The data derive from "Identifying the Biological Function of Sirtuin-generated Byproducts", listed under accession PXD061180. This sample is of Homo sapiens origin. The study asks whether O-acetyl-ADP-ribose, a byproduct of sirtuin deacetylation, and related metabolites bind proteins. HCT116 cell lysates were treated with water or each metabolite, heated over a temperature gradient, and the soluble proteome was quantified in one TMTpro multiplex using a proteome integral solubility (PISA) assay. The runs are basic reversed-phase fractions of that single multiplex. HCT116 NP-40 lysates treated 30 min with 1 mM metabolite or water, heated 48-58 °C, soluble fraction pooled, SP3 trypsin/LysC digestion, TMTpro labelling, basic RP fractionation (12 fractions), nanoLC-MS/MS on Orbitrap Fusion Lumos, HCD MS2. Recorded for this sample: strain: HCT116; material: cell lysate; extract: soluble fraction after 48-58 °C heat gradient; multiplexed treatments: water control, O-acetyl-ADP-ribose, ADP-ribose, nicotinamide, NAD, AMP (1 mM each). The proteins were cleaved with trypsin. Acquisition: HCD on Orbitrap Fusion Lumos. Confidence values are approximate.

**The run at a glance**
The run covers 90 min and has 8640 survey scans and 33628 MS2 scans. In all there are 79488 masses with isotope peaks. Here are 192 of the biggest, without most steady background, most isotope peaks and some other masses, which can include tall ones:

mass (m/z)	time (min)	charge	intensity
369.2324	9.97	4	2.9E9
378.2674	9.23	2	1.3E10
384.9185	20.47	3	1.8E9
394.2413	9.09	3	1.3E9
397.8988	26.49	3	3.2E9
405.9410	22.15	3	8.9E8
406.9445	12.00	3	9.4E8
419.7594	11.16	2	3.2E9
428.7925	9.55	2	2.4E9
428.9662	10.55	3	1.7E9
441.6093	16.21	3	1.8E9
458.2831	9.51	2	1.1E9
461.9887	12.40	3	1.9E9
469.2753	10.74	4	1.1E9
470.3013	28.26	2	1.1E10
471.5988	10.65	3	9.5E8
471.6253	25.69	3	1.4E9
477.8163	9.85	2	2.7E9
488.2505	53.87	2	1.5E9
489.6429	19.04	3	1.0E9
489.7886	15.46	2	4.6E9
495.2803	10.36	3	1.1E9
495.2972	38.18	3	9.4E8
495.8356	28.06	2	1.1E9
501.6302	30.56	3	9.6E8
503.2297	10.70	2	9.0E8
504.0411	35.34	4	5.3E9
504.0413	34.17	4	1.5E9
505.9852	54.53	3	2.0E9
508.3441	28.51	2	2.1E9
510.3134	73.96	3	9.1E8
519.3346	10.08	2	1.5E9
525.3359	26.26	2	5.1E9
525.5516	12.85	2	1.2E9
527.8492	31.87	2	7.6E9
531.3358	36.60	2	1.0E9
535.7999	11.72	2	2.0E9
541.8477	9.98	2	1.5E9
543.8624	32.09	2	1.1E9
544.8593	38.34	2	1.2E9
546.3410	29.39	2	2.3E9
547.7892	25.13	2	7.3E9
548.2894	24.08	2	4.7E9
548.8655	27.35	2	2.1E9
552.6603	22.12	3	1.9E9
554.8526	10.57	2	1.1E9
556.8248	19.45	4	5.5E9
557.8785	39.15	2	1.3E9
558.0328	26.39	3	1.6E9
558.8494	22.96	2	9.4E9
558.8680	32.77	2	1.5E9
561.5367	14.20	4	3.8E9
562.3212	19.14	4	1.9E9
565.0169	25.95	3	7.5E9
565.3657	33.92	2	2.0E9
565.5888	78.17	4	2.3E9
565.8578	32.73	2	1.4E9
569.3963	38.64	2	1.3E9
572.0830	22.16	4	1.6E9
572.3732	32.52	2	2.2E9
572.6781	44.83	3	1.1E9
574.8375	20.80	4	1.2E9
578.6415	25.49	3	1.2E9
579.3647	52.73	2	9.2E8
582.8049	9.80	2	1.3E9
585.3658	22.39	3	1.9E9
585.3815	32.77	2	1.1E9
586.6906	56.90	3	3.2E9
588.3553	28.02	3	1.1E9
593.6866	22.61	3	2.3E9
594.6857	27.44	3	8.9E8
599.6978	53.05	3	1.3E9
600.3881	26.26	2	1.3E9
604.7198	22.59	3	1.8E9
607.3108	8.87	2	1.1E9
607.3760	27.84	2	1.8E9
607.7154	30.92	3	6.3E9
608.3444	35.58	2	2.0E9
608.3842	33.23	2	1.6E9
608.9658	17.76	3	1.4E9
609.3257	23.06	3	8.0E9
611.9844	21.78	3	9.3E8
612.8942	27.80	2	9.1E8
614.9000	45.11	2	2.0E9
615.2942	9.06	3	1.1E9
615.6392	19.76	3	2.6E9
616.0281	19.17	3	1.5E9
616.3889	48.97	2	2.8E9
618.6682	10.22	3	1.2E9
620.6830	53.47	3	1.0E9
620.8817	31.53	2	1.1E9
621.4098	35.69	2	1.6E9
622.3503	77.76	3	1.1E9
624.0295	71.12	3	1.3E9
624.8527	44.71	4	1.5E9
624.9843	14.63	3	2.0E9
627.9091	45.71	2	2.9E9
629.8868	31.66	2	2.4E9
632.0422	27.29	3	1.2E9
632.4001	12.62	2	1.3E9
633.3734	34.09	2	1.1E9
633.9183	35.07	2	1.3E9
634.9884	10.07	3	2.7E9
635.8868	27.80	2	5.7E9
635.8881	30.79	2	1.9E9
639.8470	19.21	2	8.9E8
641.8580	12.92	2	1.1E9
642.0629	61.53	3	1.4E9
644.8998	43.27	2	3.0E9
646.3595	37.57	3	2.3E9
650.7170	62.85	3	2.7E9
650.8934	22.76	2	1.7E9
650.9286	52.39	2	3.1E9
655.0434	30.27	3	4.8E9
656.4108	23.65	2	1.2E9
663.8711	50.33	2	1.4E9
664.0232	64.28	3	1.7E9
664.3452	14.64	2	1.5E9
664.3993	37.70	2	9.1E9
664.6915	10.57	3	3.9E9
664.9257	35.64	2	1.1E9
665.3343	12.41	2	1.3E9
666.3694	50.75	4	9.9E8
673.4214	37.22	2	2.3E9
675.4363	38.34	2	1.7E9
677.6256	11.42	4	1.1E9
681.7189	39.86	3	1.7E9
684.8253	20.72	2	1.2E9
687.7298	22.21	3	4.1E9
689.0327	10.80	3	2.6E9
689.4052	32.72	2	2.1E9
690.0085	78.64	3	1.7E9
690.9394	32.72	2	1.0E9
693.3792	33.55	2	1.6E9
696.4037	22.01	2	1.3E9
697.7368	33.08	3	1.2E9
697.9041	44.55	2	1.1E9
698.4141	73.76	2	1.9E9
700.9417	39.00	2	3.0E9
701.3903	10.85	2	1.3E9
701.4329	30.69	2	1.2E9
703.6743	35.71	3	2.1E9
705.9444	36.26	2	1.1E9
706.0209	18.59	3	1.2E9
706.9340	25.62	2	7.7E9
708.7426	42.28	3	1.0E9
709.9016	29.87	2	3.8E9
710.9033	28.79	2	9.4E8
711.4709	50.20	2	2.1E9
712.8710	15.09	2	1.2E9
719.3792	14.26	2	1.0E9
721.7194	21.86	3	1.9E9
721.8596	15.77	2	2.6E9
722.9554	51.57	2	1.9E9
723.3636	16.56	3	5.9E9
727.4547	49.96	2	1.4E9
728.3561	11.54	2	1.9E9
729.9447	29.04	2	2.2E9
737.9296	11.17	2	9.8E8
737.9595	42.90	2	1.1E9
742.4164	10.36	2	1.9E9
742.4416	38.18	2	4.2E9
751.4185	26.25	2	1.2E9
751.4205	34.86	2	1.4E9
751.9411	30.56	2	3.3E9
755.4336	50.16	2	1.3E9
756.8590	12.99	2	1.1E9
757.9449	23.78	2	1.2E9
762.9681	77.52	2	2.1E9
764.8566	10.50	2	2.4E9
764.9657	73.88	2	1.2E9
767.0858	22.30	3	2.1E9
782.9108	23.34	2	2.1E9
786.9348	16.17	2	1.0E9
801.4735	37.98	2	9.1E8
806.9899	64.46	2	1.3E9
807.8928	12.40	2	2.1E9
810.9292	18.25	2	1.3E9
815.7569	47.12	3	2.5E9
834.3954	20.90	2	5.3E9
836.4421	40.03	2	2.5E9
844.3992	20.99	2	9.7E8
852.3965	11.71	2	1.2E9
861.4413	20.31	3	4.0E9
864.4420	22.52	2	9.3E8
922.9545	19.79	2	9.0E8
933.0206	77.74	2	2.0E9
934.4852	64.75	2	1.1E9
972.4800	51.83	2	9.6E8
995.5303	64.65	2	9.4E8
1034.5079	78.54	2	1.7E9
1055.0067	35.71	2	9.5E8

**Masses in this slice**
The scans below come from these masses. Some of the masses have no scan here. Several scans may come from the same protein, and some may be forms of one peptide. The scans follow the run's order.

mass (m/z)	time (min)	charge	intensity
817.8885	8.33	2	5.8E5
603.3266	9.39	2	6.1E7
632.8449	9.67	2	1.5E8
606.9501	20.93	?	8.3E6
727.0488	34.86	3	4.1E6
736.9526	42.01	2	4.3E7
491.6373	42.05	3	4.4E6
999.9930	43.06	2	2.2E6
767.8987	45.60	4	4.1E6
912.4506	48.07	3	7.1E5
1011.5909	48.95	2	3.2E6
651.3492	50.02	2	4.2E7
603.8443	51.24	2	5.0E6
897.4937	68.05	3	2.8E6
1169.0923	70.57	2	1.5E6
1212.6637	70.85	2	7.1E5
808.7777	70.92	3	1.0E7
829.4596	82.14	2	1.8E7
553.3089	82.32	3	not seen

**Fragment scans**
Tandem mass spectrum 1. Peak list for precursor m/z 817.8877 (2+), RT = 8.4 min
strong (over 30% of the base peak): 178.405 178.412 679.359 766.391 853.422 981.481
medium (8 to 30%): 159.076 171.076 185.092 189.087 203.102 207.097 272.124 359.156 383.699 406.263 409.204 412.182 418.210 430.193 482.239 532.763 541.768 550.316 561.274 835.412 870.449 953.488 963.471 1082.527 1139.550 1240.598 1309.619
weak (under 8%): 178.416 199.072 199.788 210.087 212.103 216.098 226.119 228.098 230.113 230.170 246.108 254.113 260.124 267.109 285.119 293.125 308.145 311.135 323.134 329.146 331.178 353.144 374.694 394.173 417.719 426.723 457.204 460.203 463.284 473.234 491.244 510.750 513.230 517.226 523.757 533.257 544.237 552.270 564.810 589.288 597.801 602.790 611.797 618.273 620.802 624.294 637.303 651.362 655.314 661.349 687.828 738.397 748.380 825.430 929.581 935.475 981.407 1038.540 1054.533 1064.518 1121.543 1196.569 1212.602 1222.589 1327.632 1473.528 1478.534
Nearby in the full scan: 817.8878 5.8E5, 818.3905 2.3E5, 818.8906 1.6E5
Best hit: (+304.21)-TGSESSQTGTSTTS
Confidence in the match: 99%
Source protein: Eukaryotic translation initiation factor 4B (EIF4B, P23588)
Interpreted peaks: 189.087 (y2-H2O); 207.097 (y2); 228.098 (GTS-H2O internal); 246.108 (GTS internal); 260.124 (TGT internal); 308.145 (y3); 406.263 (b1); 463.284 (b2); 550.316 (b3); 651.362 (a4); 661.349 (b4-H2O); 679.359 (b4); 738.397 (a5); 748.380 (b5-H2O); 766.391 (b5); 825.430 (a6); 835.412 (b6-H2O); 853.422 (b6); 953.488 (a7); 963.471 (b7-H2O); 981.481 (b7); 1054.533 (a8); 1064.518 (b8-H2O); 1082.527 (b8); 1121.543 (b9-H2O); 1139.550 (b9); 1212.602 (a10); 1222.589 (b10-H2O); 1240.598 (b10); 1309.619 (b11-H2O); 1327.632 (b11)

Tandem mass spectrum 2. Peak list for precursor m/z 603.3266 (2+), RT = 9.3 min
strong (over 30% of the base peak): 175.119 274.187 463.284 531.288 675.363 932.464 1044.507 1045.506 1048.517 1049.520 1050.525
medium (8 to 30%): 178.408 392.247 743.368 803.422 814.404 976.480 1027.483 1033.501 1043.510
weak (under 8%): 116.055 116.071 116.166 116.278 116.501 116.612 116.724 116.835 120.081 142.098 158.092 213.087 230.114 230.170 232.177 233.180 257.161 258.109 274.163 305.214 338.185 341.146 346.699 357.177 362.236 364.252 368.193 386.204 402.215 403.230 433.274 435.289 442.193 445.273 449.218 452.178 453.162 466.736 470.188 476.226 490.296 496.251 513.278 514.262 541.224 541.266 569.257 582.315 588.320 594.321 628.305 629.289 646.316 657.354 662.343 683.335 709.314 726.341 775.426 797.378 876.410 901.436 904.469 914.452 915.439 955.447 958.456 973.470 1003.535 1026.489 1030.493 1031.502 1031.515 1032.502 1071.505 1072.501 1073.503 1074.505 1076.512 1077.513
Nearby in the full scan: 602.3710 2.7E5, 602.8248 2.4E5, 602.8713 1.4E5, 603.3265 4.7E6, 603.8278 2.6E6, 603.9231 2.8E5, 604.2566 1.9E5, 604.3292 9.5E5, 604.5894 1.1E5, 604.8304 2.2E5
Best hit: (+304.21)-SAPDQEVR
Confidence in the match: 99%
Source protein: ADP-ribosylation factor-like protein 3 (ARL3, P36405)
Interpreted peaks: 158.092 (y1-NH3); 175.119 (y1); 257.161 (y2-NH3); 274.187 (y2); 305.214 (whole tag); 341.146 (PDQ internal); 357.177 (QEV internal); 364.252 (a1); 386.204 (y3-NH3); 392.247 (b1); 403.230 (y3); 435.289 (a2); 445.273 (b2-H2O); 463.284 (b2); 470.188 (PDQE internal); 513.278 (y4-H2O); 514.262 (y4-NH3); 531.288 (y4); 569.257 (PDQEV internal); 594.321 (parent-H2O^2); 628.305 (y5-H2O); 629.289 (y5-NH3); 646.316 (y5); 657.354 (b4-H2O); 675.363 (b4); 726.341 (y6-NH3); 743.368 (y6); 775.426 (a5); 797.378 (y7-NH3); 803.422 (b5); 814.404 (y7); 904.469 (a6); 914.452 (b6-H2O); 915.439 (b6-NH3); 932.464 (b6)

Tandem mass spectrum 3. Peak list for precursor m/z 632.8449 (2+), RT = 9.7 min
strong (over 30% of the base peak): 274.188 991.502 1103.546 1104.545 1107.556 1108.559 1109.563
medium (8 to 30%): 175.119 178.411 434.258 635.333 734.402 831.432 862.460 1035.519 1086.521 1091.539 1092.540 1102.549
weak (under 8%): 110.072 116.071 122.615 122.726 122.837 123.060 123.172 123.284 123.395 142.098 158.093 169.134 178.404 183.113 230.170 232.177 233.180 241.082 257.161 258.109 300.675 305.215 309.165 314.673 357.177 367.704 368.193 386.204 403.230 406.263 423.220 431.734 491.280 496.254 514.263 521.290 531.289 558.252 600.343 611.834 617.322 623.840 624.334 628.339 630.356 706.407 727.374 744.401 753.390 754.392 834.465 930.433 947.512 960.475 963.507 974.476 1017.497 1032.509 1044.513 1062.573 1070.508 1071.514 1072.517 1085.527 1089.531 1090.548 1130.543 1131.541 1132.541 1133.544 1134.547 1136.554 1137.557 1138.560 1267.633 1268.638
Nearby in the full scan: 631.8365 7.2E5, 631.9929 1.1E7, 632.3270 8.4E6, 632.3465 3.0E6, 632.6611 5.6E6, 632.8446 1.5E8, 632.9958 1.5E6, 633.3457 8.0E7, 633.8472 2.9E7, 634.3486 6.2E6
Best hit: (+304.21)-ESNVQEVR
Confidence in the match: 99%
Source protein: Serine/threonine-protein phosphatase 2A catalytic subunit alpha isoform (PPP2CA, P67775) (or a close relative)
Interpreted peaks: 158.093 (y1-NH3); 175.119 (y1); 257.161 (y2-NH3); 274.188 (y2); 305.215 (whole tag); 357.177 (VQE internal); 386.204 (y3-NH3); 403.230 (y3); 406.263 (a1); 434.258 (b1); 514.263 (y4-NH3); 521.290 (b2); 531.289 (y4); 617.322 (b3-H2O); 623.840 (parent-H2O^2); 624.334 (parent-NH3^2); 630.356 (y5); 635.333 (b3); 706.407 (a4); 727.374 (y6-NH3); 734.402 (b4); 744.401 (y6); 831.432 (y7); 834.465 (a5); 862.460 (b5); 963.507 (a6); 974.476 (b6-NH3); 991.502 (b6)

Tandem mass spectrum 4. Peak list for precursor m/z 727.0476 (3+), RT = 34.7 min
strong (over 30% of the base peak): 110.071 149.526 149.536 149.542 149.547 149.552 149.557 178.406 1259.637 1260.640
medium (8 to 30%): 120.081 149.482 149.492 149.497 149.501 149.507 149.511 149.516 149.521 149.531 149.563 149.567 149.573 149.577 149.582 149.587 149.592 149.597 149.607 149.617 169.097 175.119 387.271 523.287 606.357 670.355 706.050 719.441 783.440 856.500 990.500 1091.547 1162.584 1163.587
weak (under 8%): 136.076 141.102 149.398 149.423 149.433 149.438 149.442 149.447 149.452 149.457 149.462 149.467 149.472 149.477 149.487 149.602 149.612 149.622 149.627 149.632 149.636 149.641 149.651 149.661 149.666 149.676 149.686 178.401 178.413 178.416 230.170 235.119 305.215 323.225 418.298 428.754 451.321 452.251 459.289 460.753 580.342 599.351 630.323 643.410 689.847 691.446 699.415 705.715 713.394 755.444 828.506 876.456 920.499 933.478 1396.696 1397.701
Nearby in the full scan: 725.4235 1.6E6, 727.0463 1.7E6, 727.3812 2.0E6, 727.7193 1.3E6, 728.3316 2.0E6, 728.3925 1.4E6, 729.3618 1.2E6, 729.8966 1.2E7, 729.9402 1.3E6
Best hit: (+304.21)-M(+15.99)AFIHPATGGYNPDLVR
Confidence in the match: 99%
Source protein: Filamin-B (FLNB, O75369)
Interpreted peaks: 110.071 (imm(H)); 120.081 (imm(F)); 136.076 (imm(Y)); 175.119 (y1); 305.215 (whole tag); 387.271 (y3); 452.251 (b1); 459.289 (b2-CH4SO); 460.753 (b5^2); 523.287 (b2); 599.351 (y5); 606.357 (b3-CH4SO); 630.323 (y12^2); 670.355 (b3); 689.847 (y13-H2O^2); 705.715 (parent-CH4SO^3); 706.050 (parent-CH4SO^3 isotope); 713.394 (y6); 719.441 (b4-CH4SO); 755.444 (a4); 783.440 (b4); 856.500 (b5-CH4SO); 876.456 (y7); 920.499 (b5); 933.478 (y8); 990.500 (y9); 1091.547 (y10); 1162.584 (y11); 1163.587 (y11 isotope); 1259.637 (y12); 1260.640 (y12 isotope); 1396.696 (y13); 1397.701 (y13 isotope)

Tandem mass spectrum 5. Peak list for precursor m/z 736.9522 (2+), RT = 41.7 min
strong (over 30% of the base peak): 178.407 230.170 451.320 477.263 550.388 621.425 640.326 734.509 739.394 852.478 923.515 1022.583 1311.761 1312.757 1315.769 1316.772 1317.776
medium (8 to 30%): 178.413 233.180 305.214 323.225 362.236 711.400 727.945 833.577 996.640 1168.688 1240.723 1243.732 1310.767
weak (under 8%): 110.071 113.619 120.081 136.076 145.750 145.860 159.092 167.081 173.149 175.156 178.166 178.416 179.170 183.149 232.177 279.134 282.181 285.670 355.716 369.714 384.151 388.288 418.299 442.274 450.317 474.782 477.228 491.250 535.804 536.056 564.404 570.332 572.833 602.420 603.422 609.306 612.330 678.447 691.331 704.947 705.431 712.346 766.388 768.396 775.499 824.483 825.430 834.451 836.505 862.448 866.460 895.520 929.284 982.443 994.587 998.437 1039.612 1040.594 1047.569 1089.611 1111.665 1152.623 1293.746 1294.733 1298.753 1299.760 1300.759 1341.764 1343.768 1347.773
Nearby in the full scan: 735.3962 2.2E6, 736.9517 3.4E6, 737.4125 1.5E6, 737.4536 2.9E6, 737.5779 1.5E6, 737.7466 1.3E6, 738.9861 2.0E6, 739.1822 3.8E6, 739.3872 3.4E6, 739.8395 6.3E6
Best hit: (+304.21)-GDYVLAVK(+304.21)
Confidence in the match: 99%
Source protein: Filamin-B (FLNB, O75369)
Interpreted peaks: 136.076 (imm(Y)); 305.214 (whole tag); 362.236 (b1); 451.320 (y1); 477.263 (b2); 491.250 (DYVL internal); 550.388 (y2); 612.330 (a3); 621.425 (y3); 640.326 (b3); 711.400 (a4); 727.945 (parent-H2O^2); 734.509 (y4); 739.394 (b4); 824.483 (a5); 833.577 (y5); 852.478 (b5); 895.520 (a6); 923.515 (b6); 994.587 (a7); 996.640 (y6); 1022.583 (b7); 1111.665 (y7)

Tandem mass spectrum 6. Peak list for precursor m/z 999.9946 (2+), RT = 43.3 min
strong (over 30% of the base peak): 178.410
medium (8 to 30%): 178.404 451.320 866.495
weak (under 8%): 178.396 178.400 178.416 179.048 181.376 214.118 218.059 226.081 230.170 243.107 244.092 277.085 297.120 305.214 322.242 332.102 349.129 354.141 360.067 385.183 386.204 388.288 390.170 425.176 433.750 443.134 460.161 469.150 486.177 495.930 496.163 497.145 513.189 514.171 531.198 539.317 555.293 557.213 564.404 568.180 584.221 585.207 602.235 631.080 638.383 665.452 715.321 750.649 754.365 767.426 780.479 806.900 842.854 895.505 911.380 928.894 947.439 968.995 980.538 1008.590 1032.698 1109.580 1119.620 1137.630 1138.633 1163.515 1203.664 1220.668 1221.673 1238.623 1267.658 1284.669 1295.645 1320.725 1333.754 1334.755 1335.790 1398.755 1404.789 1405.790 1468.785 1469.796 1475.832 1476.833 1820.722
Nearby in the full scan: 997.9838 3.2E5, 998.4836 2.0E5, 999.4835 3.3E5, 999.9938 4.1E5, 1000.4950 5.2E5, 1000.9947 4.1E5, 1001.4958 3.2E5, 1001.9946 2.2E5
Best hit: C(+57.02)GNQAAIM(+15.99)ELDDTLK(+304.21)
Confidence in the match: 99%
Source protein: Serine/threonine-protein phosphatase 2A catalytic subunit alpha isoform (PPP2CA, P67775) (or a close relative)
Interpreted peaks: 218.059 (b2); 305.214 (whole tag); 332.102 (b3); 385.183 (NQAA internal); 390.170 (IM(+15.99)E internal); 443.134 (b4-NH3); 451.320 (y1); 460.161 (b4); 513.189 (b5-H2O); 514.171 (b5-NH3); 531.198 (b5); 564.404 (y2); 584.221 (b6-H2O); 585.207 (b6-NH3); 602.235 (b6); 665.452 (y3); 715.321 (b7); 780.479 (y4); 895.505 (y5); 1008.590 (y6); 1119.620 (y7-H2O); 1137.630 (y7); 1220.668 (y8-CH4SO); 1221.673 (y8-CH4SO isotope); 1284.669 (y8); 1333.754 (y9-CH4SO); 1404.789 (y10-CH4SO); 1468.785 (y10); 1475.832 (y11-CH4SO); 1476.833 (y11-CH4SO isotope)

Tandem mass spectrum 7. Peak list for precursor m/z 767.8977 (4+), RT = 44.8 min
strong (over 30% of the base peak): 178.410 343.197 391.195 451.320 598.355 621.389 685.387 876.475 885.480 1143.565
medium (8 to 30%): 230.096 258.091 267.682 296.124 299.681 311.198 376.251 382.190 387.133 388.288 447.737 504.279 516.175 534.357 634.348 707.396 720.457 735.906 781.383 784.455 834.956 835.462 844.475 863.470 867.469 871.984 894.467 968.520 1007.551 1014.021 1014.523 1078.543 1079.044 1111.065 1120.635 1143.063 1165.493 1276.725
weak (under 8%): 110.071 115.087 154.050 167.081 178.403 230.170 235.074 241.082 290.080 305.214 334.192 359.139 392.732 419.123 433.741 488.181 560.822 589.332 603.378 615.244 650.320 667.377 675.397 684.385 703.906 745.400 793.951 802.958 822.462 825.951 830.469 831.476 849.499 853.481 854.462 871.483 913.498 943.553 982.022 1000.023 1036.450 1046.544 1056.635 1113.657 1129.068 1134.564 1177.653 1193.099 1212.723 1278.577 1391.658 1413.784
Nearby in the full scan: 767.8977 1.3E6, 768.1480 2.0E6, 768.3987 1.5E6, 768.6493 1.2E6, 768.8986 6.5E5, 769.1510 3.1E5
Best hit: (+304.21)-AGSNM(+15.99)LLIGVHGPTTPC(+57.02)EEVSM(+15.99)K(+304.21)
Confidence in the match: 99%
Source protein: Filamin-B (FLNB, O75369)
Interpreted peaks: 110.071 (imm(H)); 230.096 (PC(+57.02)-CO internal); 235.074 (SM(+15.99) internal); 258.091 (PC(+57.02) internal); 267.682 (y2-CH4SO^2); 290.080 (C(+57.02)E internal); 299.681 (y2^2); 305.214 (whole tag); 311.198 (y3-CH4SO^2); 334.192 (y3-H2O^2); 343.197 (y3^2); 359.139 (TPC(+57.02) internal); 376.251 (b1); 387.133 (PC(+57.02)E internal); 392.732 (y4^2); 419.123 (C(+57.02)EE internal); 451.320 (y1); 488.181 (TPC(+57.02)E internal); 516.175 (PC(+57.02)EE internal); 534.357 (y2-CH4SO); 598.355 (y2); 615.244 (PC(+57.02)EEV internal); 621.389 (y3-CH4SO); 634.348 (b4); 650.320 (y8^2); 667.377 (y3-H2O); 685.387 (y3); 707.396 (b11^2); 720.457 (y4-CH4SO); 735.906 (b12^2); 781.383 (b5); 784.455 (y4); 825.951 (b14-H2O^2); 830.469 (b6-CH4SO); 834.956 (b14^2); 835.462 (b14^2 isotope); 849.499 (y5-CH4SO); 876.475 (b15-H2O^2); 885.480 (b15^2); 894.467 (b6); 913.498 (y5); 943.553 (b7-CH4SO); 1007.551 (b7); 1014.021 (b17^2); 1014.523 (b17^2 isotope); 1056.635 (b8-CH4SO); 1078.543 (b18^2); 1079.044 (y17-H2O^2); 1113.657 (b9-CH4SO); 1120.635 (b8); 1143.063 (b19^2); 1143.565 (b19^2 isotope); 1177.653 (b9); 1212.723 (b10-CH4SO); 1276.725 (b10); 1413.784 (b11)

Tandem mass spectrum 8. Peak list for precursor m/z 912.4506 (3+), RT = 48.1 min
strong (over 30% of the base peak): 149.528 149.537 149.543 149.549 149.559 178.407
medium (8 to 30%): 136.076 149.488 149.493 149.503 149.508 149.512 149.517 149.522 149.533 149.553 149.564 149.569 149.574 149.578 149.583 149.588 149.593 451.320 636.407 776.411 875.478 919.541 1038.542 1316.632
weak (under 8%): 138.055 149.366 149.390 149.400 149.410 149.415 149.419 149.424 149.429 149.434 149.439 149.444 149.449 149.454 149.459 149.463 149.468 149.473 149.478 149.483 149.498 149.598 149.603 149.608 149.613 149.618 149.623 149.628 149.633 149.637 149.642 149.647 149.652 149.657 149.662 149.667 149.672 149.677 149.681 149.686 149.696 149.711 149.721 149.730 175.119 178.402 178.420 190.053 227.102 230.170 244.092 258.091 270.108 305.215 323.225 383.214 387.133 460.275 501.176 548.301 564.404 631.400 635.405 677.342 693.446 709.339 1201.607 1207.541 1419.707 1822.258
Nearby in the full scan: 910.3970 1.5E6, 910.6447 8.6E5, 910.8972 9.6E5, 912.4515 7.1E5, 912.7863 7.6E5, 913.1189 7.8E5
Best hit: (+304.21)-QDEVVYYDPC(+57.02)ENPEELK(+304.21)
Confidence in the match: 90%
Source protein: WASP homolog-associated protein with actin, membranes and microtubules (WHAMM, Q8TF30)
Interpreted peaks: 136.076 (imm(Y)); 305.215 (whole tag); 451.320 (y1); 460.275 (y5^2); 548.301 (b2); 564.404 (y2); 677.342 (b3); 693.446 (y3); 776.411 (b4); 875.478 (b5); 919.541 (y5); 1038.542 (b6); 1201.607 (b7); 1316.632 (b8); 1419.707 (y9)

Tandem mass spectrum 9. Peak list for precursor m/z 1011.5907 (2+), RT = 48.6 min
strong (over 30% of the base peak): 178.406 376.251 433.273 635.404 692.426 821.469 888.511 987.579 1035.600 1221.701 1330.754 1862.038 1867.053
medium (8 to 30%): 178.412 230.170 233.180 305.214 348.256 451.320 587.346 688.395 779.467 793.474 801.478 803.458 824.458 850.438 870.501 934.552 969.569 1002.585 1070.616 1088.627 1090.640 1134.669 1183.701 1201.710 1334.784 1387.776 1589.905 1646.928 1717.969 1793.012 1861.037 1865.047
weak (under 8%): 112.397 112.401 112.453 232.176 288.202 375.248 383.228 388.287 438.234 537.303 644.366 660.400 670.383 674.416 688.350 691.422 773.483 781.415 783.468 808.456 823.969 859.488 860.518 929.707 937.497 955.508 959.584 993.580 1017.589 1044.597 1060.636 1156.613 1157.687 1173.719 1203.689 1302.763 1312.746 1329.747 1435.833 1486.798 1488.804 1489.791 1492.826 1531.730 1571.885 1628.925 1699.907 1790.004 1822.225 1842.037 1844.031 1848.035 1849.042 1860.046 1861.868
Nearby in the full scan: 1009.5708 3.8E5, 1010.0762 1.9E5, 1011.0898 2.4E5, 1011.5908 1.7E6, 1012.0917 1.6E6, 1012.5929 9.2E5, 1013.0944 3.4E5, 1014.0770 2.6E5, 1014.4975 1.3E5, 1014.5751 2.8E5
Best hit: (+304.21)-AGPGTLSVTIEGPSK(+304.21)
Confidence in the match: 99%
Source protein: Filamin-B (FLNB, O75369)
Interpreted peaks: 305.214 (whole tag); 348.256 (a1); 376.251 (b1); 433.273 (b2); 451.320 (y1); 587.346 (b4); 635.404 (y3); 660.400 (a5); 670.383 (b5-H2O); 674.416 (y4-H2O); 688.395 (b5); 692.426 (y4); 773.483 (a6); 783.468 (b6-H2O); 801.478 (b6); 803.458 (y5-H2O); 821.469 (y5); 823.969 (y14^2); 860.518 (a7); 870.501 (b7-H2O); 888.511 (b7); 934.552 (y6); 959.584 (a8); 969.569 (b8-H2O); 987.579 (b8); 1002.585 (parent-H2O^2); 1017.589 (y7-H2O); 1035.600 (y7); 1060.636 (a9); 1070.616 (b9-H2O); 1088.627 (b9); 1134.669 (y8); 1173.719 (a10); 1183.701 (b10-H2O); 1201.710 (b10); 1203.689 (y9-H2O); 1221.701 (y9); 1302.763 (a11); 1312.746 (b11-H2O); 1330.754 (b11); 1334.784 (y10); 1387.776 (b12); 1435.833 (y11); 1589.905 (y13); 1628.925 (y14-H2O); 1646.928 (y14)

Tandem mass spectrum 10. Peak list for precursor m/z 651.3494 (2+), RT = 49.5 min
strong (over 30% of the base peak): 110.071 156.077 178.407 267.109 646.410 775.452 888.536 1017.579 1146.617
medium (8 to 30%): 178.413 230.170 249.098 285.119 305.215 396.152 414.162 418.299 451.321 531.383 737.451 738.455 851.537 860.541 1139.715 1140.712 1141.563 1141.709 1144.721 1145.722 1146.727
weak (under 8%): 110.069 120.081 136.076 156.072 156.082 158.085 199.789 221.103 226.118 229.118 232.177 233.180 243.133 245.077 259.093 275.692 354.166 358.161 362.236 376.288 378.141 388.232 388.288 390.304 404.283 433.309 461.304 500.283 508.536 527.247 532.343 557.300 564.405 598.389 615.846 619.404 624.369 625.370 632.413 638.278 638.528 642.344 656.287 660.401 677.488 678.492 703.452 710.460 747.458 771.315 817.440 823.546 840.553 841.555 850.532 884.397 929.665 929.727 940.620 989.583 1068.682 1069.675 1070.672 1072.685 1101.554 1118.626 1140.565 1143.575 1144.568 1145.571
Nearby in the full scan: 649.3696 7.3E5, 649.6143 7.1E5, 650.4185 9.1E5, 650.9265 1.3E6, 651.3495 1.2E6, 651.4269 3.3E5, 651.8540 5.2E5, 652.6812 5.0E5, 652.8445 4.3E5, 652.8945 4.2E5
Best hit: (+304.21)-ILDEIEEH
Confidence in the match: 99%
Source protein: Septin-2 (SEPTIN2, Q15019)
Interpreted peaks: 110.071 (imm(H)); 156.077 (y1); 229.118 (LD internal); 243.133 (EI internal); 245.077 (DE internal); 259.093 (EE internal); 267.109 (y2-H2O); 285.119 (y2); 305.215 (whole tag); 358.161 (LDE internal); 390.304 (a1); 396.152 (y3-H2O); 414.162 (y3); 418.299 (b1); 527.247 (y4); 531.383 (b2); 638.278 (y5-H2O); 642.344 (parent-H2O^2); 646.410 (b3); 656.287 (y5); 747.458 (a4); 771.315 (y6); 775.452 (b4); 860.541 (a5); 884.397 (y7); 888.536 (b5); 989.583 (a6); 1017.579 (b6); 1118.626 (a7); 1146.617 (b7)

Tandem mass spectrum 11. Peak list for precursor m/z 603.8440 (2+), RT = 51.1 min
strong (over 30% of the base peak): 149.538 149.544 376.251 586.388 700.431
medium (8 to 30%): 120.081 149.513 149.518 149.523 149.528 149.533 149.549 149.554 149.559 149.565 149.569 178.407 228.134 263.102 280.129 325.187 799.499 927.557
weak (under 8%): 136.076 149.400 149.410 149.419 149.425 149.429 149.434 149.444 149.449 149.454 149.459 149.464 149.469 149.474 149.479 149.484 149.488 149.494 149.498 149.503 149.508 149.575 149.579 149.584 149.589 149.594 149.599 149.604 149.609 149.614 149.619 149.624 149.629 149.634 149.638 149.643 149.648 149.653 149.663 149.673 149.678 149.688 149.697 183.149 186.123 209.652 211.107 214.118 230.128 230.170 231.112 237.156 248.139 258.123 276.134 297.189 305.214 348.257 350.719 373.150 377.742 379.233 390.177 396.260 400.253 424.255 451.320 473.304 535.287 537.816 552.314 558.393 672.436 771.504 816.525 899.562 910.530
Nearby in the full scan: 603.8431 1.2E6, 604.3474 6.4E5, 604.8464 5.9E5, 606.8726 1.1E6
Best hit: (+304.21)-APLNVQFN
Confidence in the match: 98%
Source protein: Filamin-B (FLNB, O75369)
Interpreted peaks: 120.081 (imm(F)); 263.102 (y2-NH3); 280.129 (y2); 305.214 (whole tag); 325.187 (PLN internal); 348.257 (a1); 376.251 (b1); 390.177 (y3-H2O); 424.255 (PLNV internal); 473.304 (b2); 552.314 (PLNVQ internal); 558.393 (a3); 586.388 (b3); 672.436 (a4); 700.431 (b4); 771.504 (a5); 799.499 (b5); 899.562 (a6); 910.530 (b6-NH3); 927.557 (b6)

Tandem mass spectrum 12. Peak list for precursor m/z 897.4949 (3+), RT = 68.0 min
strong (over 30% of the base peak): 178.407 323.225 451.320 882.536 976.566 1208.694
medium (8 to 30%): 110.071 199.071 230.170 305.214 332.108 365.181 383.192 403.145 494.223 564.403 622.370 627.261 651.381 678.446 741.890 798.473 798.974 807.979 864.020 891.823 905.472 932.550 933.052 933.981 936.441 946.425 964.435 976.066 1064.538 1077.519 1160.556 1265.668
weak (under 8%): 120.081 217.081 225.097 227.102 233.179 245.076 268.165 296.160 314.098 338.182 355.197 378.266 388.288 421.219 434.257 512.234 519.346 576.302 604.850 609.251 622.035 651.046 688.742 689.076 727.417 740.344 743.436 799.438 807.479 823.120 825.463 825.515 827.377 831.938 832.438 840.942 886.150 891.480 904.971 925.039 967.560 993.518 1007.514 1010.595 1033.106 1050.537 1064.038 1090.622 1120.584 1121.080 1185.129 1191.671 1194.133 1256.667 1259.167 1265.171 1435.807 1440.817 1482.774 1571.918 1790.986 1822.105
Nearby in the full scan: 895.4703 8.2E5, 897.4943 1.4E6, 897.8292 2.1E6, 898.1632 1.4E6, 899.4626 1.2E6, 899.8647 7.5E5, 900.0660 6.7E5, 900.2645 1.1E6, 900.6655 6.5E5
Best hit: (+304.21)-Q(-17.03)LASEDISHITPTQGFNIK(+304.21)
Confidence in the match: 30%
Other possibilities: none of these, 70%
Source protein: ADP-ribosylation factor-like protein 3 (ARL3, P36405), if the peptide is right
Interpreted peaks: 110.071 (imm(H)); 120.081 (imm(F)); 305.214 (whole tag); 314.098 (SED-H2O internal); 332.108 (SED internal); 338.182 (ISH internal); 403.145 (ASED internal); 451.320 (y1); 564.403 (y2); 604.850 (y8^2); 678.446 (y3); 741.890 (b11^2); 825.515 (y4); 831.938 (b13-H2O^2); 832.438 (b13-H2O^2 isotope); 840.942 (b13^2); 882.536 (y5); 891.823 (parent-NH3^3); 904.971 (b14^2); 905.472 (b14^2 isotope); 1010.595 (y6); 1064.038 (b17^2); 1064.538 (b17^2 isotope); 1120.584 (b18^2); 1121.080 (b18^2 isotope); 1191.671 (y8-NH3); 1208.694 (y8); 1482.774 (b11)

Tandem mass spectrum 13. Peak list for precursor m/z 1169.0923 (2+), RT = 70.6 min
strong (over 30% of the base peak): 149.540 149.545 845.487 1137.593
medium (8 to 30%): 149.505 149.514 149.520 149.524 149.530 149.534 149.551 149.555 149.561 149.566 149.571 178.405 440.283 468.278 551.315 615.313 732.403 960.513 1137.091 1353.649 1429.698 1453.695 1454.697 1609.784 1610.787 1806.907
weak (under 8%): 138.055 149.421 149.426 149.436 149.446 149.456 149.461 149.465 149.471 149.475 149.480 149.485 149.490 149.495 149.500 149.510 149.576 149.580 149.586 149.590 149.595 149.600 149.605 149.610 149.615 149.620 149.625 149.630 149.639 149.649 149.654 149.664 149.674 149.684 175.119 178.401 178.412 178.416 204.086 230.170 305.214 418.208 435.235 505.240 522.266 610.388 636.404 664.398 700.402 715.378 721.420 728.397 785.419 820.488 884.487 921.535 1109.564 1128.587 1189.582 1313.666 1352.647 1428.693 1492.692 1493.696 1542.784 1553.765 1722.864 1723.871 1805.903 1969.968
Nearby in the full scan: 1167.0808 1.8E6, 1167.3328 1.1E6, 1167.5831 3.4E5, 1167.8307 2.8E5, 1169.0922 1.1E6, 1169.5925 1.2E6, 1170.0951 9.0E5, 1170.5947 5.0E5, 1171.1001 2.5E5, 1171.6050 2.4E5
Best hit: (+304.21)-YM(+15.99)IGVTYGGDDIPLSPYR
Confidence in the match: 99%
Source protein: Filamin-B (FLNB, O75369)
Interpreted peaks: 175.119 (y1); 305.214 (whole tag); 418.208 (y3-NH3); 435.235 (y3); 440.283 (a1); 468.278 (b1); 505.240 (y4-NH3); 522.266 (y4); 551.315 (b2-CH4SO); 615.313 (b2); 664.398 (b3-CH4SO); 700.402 (a3); 715.378 (y6-NH3); 721.420 (b4-CH4SO); 728.397 (b3); 732.403 (y6); 785.419 (b4); 820.488 (b5-CH4SO); 845.487 (y7); 884.487 (b5); 921.535 (b6-CH4SO); 960.513 (y8); 1137.091 (parent-CH4SO^2); 1189.582 (y11); 1313.666 (b10-CH4SO); 1352.647 (y12); 1353.649 (y12 isotope); 1428.693 (b11-CH4SO); 1429.698 (b11-CH4SO isotope); 1453.695 (y13); 1492.692 (b11); 1493.696 (b11 isotope); 1609.784 (y15); 1722.864 (y16); 1723.871 (y16 isotope); 1805.903 (y17-CH4SO)

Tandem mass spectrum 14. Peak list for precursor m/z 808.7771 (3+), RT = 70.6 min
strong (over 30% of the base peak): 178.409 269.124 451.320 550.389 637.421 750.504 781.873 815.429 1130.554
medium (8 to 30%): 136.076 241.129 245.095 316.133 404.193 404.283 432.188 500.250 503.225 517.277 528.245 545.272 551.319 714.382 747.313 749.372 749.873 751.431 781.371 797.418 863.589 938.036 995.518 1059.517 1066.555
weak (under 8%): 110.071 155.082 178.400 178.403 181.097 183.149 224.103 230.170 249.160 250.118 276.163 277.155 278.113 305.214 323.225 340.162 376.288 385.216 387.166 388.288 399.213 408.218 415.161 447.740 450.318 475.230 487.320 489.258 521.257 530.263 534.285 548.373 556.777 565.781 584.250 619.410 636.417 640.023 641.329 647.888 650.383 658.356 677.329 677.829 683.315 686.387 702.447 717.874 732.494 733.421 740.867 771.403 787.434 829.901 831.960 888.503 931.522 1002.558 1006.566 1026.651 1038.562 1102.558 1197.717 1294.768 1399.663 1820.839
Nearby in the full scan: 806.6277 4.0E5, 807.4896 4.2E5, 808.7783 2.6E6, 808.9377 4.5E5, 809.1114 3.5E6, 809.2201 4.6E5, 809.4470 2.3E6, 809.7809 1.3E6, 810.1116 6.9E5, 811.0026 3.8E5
Best hit: (+304.21)-VM(+15.99)YTPM(+15.99)APGNYLISVK(+304.21)
Confidence in the match: 99%
Source protein: Filamin-B (FLNB, O75369)
Interpreted peaks: 136.076 (imm(Y)); 155.082 (PG internal); 245.095 (PM(+15.99) internal); 249.160 (YL-CO internal); 250.118 (NY-CO internal); 269.124 (PGN internal); 277.155 (YL internal); 278.113 (NY internal); 305.214 (whole tag); 316.133 (PM(+15.99)A internal); 340.162 (APGN internal); 376.288 (a1); 404.283 (b1); 432.188 (PGNY internal); 451.320 (y1); 487.320 (b2-CH4SO); 545.272 (PGNYL internal); 550.389 (y2); 551.319 (b2); 584.250 (PM(+15.99)APGN internal); 619.410 (y3-H2O); 637.421 (y3); 647.888 (y9^2); 650.383 (b3-CH4SO); 658.356 (PGNYLI internal); 686.387 (a3); 714.382 (b3); 732.494 (y4-H2O); 750.504 (y4); 751.431 (b4-CH4SO); 787.434 (a4); 797.418 (b4-H2O); 815.429 (b4); 863.589 (y5); 995.518 (b6-CH4SO); 1026.651 (y6); 1059.517 (b6); 1066.555 (b7-CH4SO); 1102.558 (a7); 1130.554 (b7); 1197.717 (y8); 1294.768 (y9)

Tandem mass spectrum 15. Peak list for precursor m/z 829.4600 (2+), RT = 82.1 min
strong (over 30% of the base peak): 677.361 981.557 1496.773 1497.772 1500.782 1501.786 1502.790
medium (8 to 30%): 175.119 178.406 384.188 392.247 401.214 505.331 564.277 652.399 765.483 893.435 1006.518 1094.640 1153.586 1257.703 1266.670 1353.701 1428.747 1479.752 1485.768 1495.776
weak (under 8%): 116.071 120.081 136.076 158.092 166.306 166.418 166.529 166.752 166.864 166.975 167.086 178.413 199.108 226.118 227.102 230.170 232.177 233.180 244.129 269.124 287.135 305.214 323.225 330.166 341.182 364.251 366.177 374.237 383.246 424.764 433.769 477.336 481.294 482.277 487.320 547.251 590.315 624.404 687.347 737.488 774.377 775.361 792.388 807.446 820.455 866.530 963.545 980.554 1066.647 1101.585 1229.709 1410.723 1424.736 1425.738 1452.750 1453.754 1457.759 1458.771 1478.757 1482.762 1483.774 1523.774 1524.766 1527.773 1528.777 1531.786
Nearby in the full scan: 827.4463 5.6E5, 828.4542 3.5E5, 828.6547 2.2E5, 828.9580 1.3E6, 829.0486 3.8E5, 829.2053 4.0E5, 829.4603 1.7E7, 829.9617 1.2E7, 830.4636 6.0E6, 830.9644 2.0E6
Best hit: (+304.21)-SLFLTDLYPER
Confidence in the match: 99%
Source protein: Septin-2 (SEPTIN2, Q15019)
Interpreted peaks: 120.081 (imm(F)); 136.076 (imm(Y)); 158.092 (y1-NH3); 175.119 (y1); 199.108 (PE-CO internal); 227.102 (PE internal); 287.135 (y2-NH3); 305.214 (whole tag); 330.166 (LTD internal); 364.251 (a1); 384.188 (y3-NH3); 392.247 (b1); 401.214 (y3); 477.336 (a2); 487.320 (b2-H2O); 505.331 (b2); 547.251 (y4-NH3); 564.277 (y4); 624.404 (a3); 652.399 (b3); 677.361 (y5); 737.488 (a4); 765.483 (b4); 774.377 (y6-H2O); 775.361 (y6-NH3); 792.388 (y6); 820.455 (parent-H2O^2); 866.530 (b5); 893.435 (y7); 963.545 (b6-H2O); 981.557 (b6); 1006.518 (y8); 1066.647 (a7); 1094.640 (b7); 1153.586 (y9); 1229.709 (a8); 1257.703 (b8); 1266.670 (y10)

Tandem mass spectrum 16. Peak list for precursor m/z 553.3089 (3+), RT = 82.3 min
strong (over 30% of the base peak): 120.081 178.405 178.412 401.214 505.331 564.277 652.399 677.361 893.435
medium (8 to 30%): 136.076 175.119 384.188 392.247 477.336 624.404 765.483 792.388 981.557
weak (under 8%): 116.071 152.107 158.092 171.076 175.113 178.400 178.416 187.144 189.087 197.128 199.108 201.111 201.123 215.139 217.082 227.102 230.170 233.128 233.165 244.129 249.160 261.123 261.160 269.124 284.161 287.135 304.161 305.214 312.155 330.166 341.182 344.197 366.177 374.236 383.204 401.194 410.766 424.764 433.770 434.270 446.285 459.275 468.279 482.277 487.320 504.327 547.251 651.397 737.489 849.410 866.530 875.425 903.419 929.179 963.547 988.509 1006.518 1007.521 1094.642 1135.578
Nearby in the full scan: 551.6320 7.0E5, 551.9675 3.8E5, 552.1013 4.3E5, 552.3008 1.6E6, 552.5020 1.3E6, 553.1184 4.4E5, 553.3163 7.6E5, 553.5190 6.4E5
The same neutral mass as scan 15, at another charge and at about the same time. Shared peaks include scan 15's b7, y1, y3, y4, y5, y6, y7 and y8.
Best hit: (+304.21)-SLFLTDLYPER
Confidence in the match: 99%
Source protein: Septin-2 (SEPTIN2, Q15019)
Interpreted peaks: 120.081 (imm(F)); 136.076 (imm(Y)); 158.092 (y1-NH3); 175.119 (y1); 187.144 (LT-CO internal); 189.087 (TD-CO internal); 197.128 (LT-H2O internal); 199.108 (PE-CO internal); 201.111 (y3^2); 215.139 (LT internal); 217.082 (TD internal); 227.102 (PE internal); 233.128 (YP-CO internal); 233.165 (LF-CO internal); 261.123 (YP internal); 261.160 (LF internal); 287.135 (y2-NH3); 304.161 (y2); 305.214 (whole tag); 312.155 (LTD-H2O internal); 330.166 (LTD internal); 383.204 (y3-H2O); 384.188 (y3-NH3); 392.247 (b1); 401.214 (y3); 477.336 (a2); 487.320 (b2-H2O); 505.331 (b2); 547.251 (y4-NH3); 564.277 (y4); 624.404 (a3); 652.399 (b3); 677.361 (y5); 737.489 (a4); 765.483 (b4); 792.388 (y6); 866.530 (b5); 875.425 (y7-H2O); 893.435 (y7); 963.547 (b6-H2O); 981.557 (b6); 988.509 (y8-H2O); 1006.518 (y8); 1007.521 (y8 isotope); 1094.642 (b7); 1135.578 (y9-H2O)

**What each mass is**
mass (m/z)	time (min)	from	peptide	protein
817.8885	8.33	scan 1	(+304.21)-TGSESSQTGTSTTS	EIF4B
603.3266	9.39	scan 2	(+304.21)-SAPDQEVR	ARL3
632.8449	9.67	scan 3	(+304.21)-ESNVQEVR	PPP2CA (or a close relative)
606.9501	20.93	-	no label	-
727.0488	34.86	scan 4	(+304.21)-M(+15.99)AFIHPATGGYNPDLVR	FLNB
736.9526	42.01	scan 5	(+304.21)-GDYVLAVK(+304.21)	FLNB
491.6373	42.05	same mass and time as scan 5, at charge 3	(+304.21)-GDYVLAVK(+304.21)	FLNB
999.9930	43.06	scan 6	C(+57.02)GNQAAIM(+15.99)ELDDTLK(+304.21)	PPP2CA (or a close relative)
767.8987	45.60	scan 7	(+304.21)-AGSNM(+15.99)LLIGVHGPTTPC(+57.02)EEVSM(+15.99)K(+304.21)	FLNB
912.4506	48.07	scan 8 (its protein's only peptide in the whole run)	(+304.21)-QDEVVYYDPC(+57.02)ENPEELK(+304.21)	WHAMM (rests on one peptide)
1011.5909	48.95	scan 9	(+304.21)-AGPGTLSVTIEGPSK(+304.21)	FLNB
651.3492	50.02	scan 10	(+304.21)-ILDEIEEH	SEPTIN2
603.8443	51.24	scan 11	(+304.21)-APLNVQFN	FLNB
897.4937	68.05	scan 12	(+304.21)-Q(-17.03)LASEDISHITPTQGFNIK(+304.21) (only a guess)	ARL3, if the peptide is right
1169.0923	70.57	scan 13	(+304.21)-YM(+15.99)IGVTYGGDDIPLSPYR	FLNB
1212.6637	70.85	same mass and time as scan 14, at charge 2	(+304.21)-VM(+15.99)YTPM(+15.99)APGNYLISVK(+304.21)	FLNB
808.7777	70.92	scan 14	(+304.21)-VM(+15.99)YTPM(+15.99)APGNYLISVK(+304.21)	FLNB
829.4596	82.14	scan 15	(+304.21)-SLFLTDLYPER	SEPTIN2
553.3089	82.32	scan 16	(+304.21)-SLFLTDLYPER	SEPTIN2

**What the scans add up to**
- Scans 3 and 6: 2 peptides of Serine/threonine-protein phosphatase 2A catalytic subunit alpha isoform (PPP2CA, P67775). These scans cover residues 42-49 and 269-283 of its 309 residues. Each could also come from a close relative.
- Scans 4, 5, 7, 9, 11, 13 and 14: 7 peptides of Filamin-B (FLNB, O75369). These scans cover residues 633-649, 878-885, 1588-1605, 2412-2426, 2440-2455, 2540-2562 and 2579-2586 of its 2602 residues.
- Scans 10, 15 and 16: 2 peptides of Septin-2 (SEPTIN2, Q15019). These scans cover residues 56-66 and 199-206 of its 361 residues.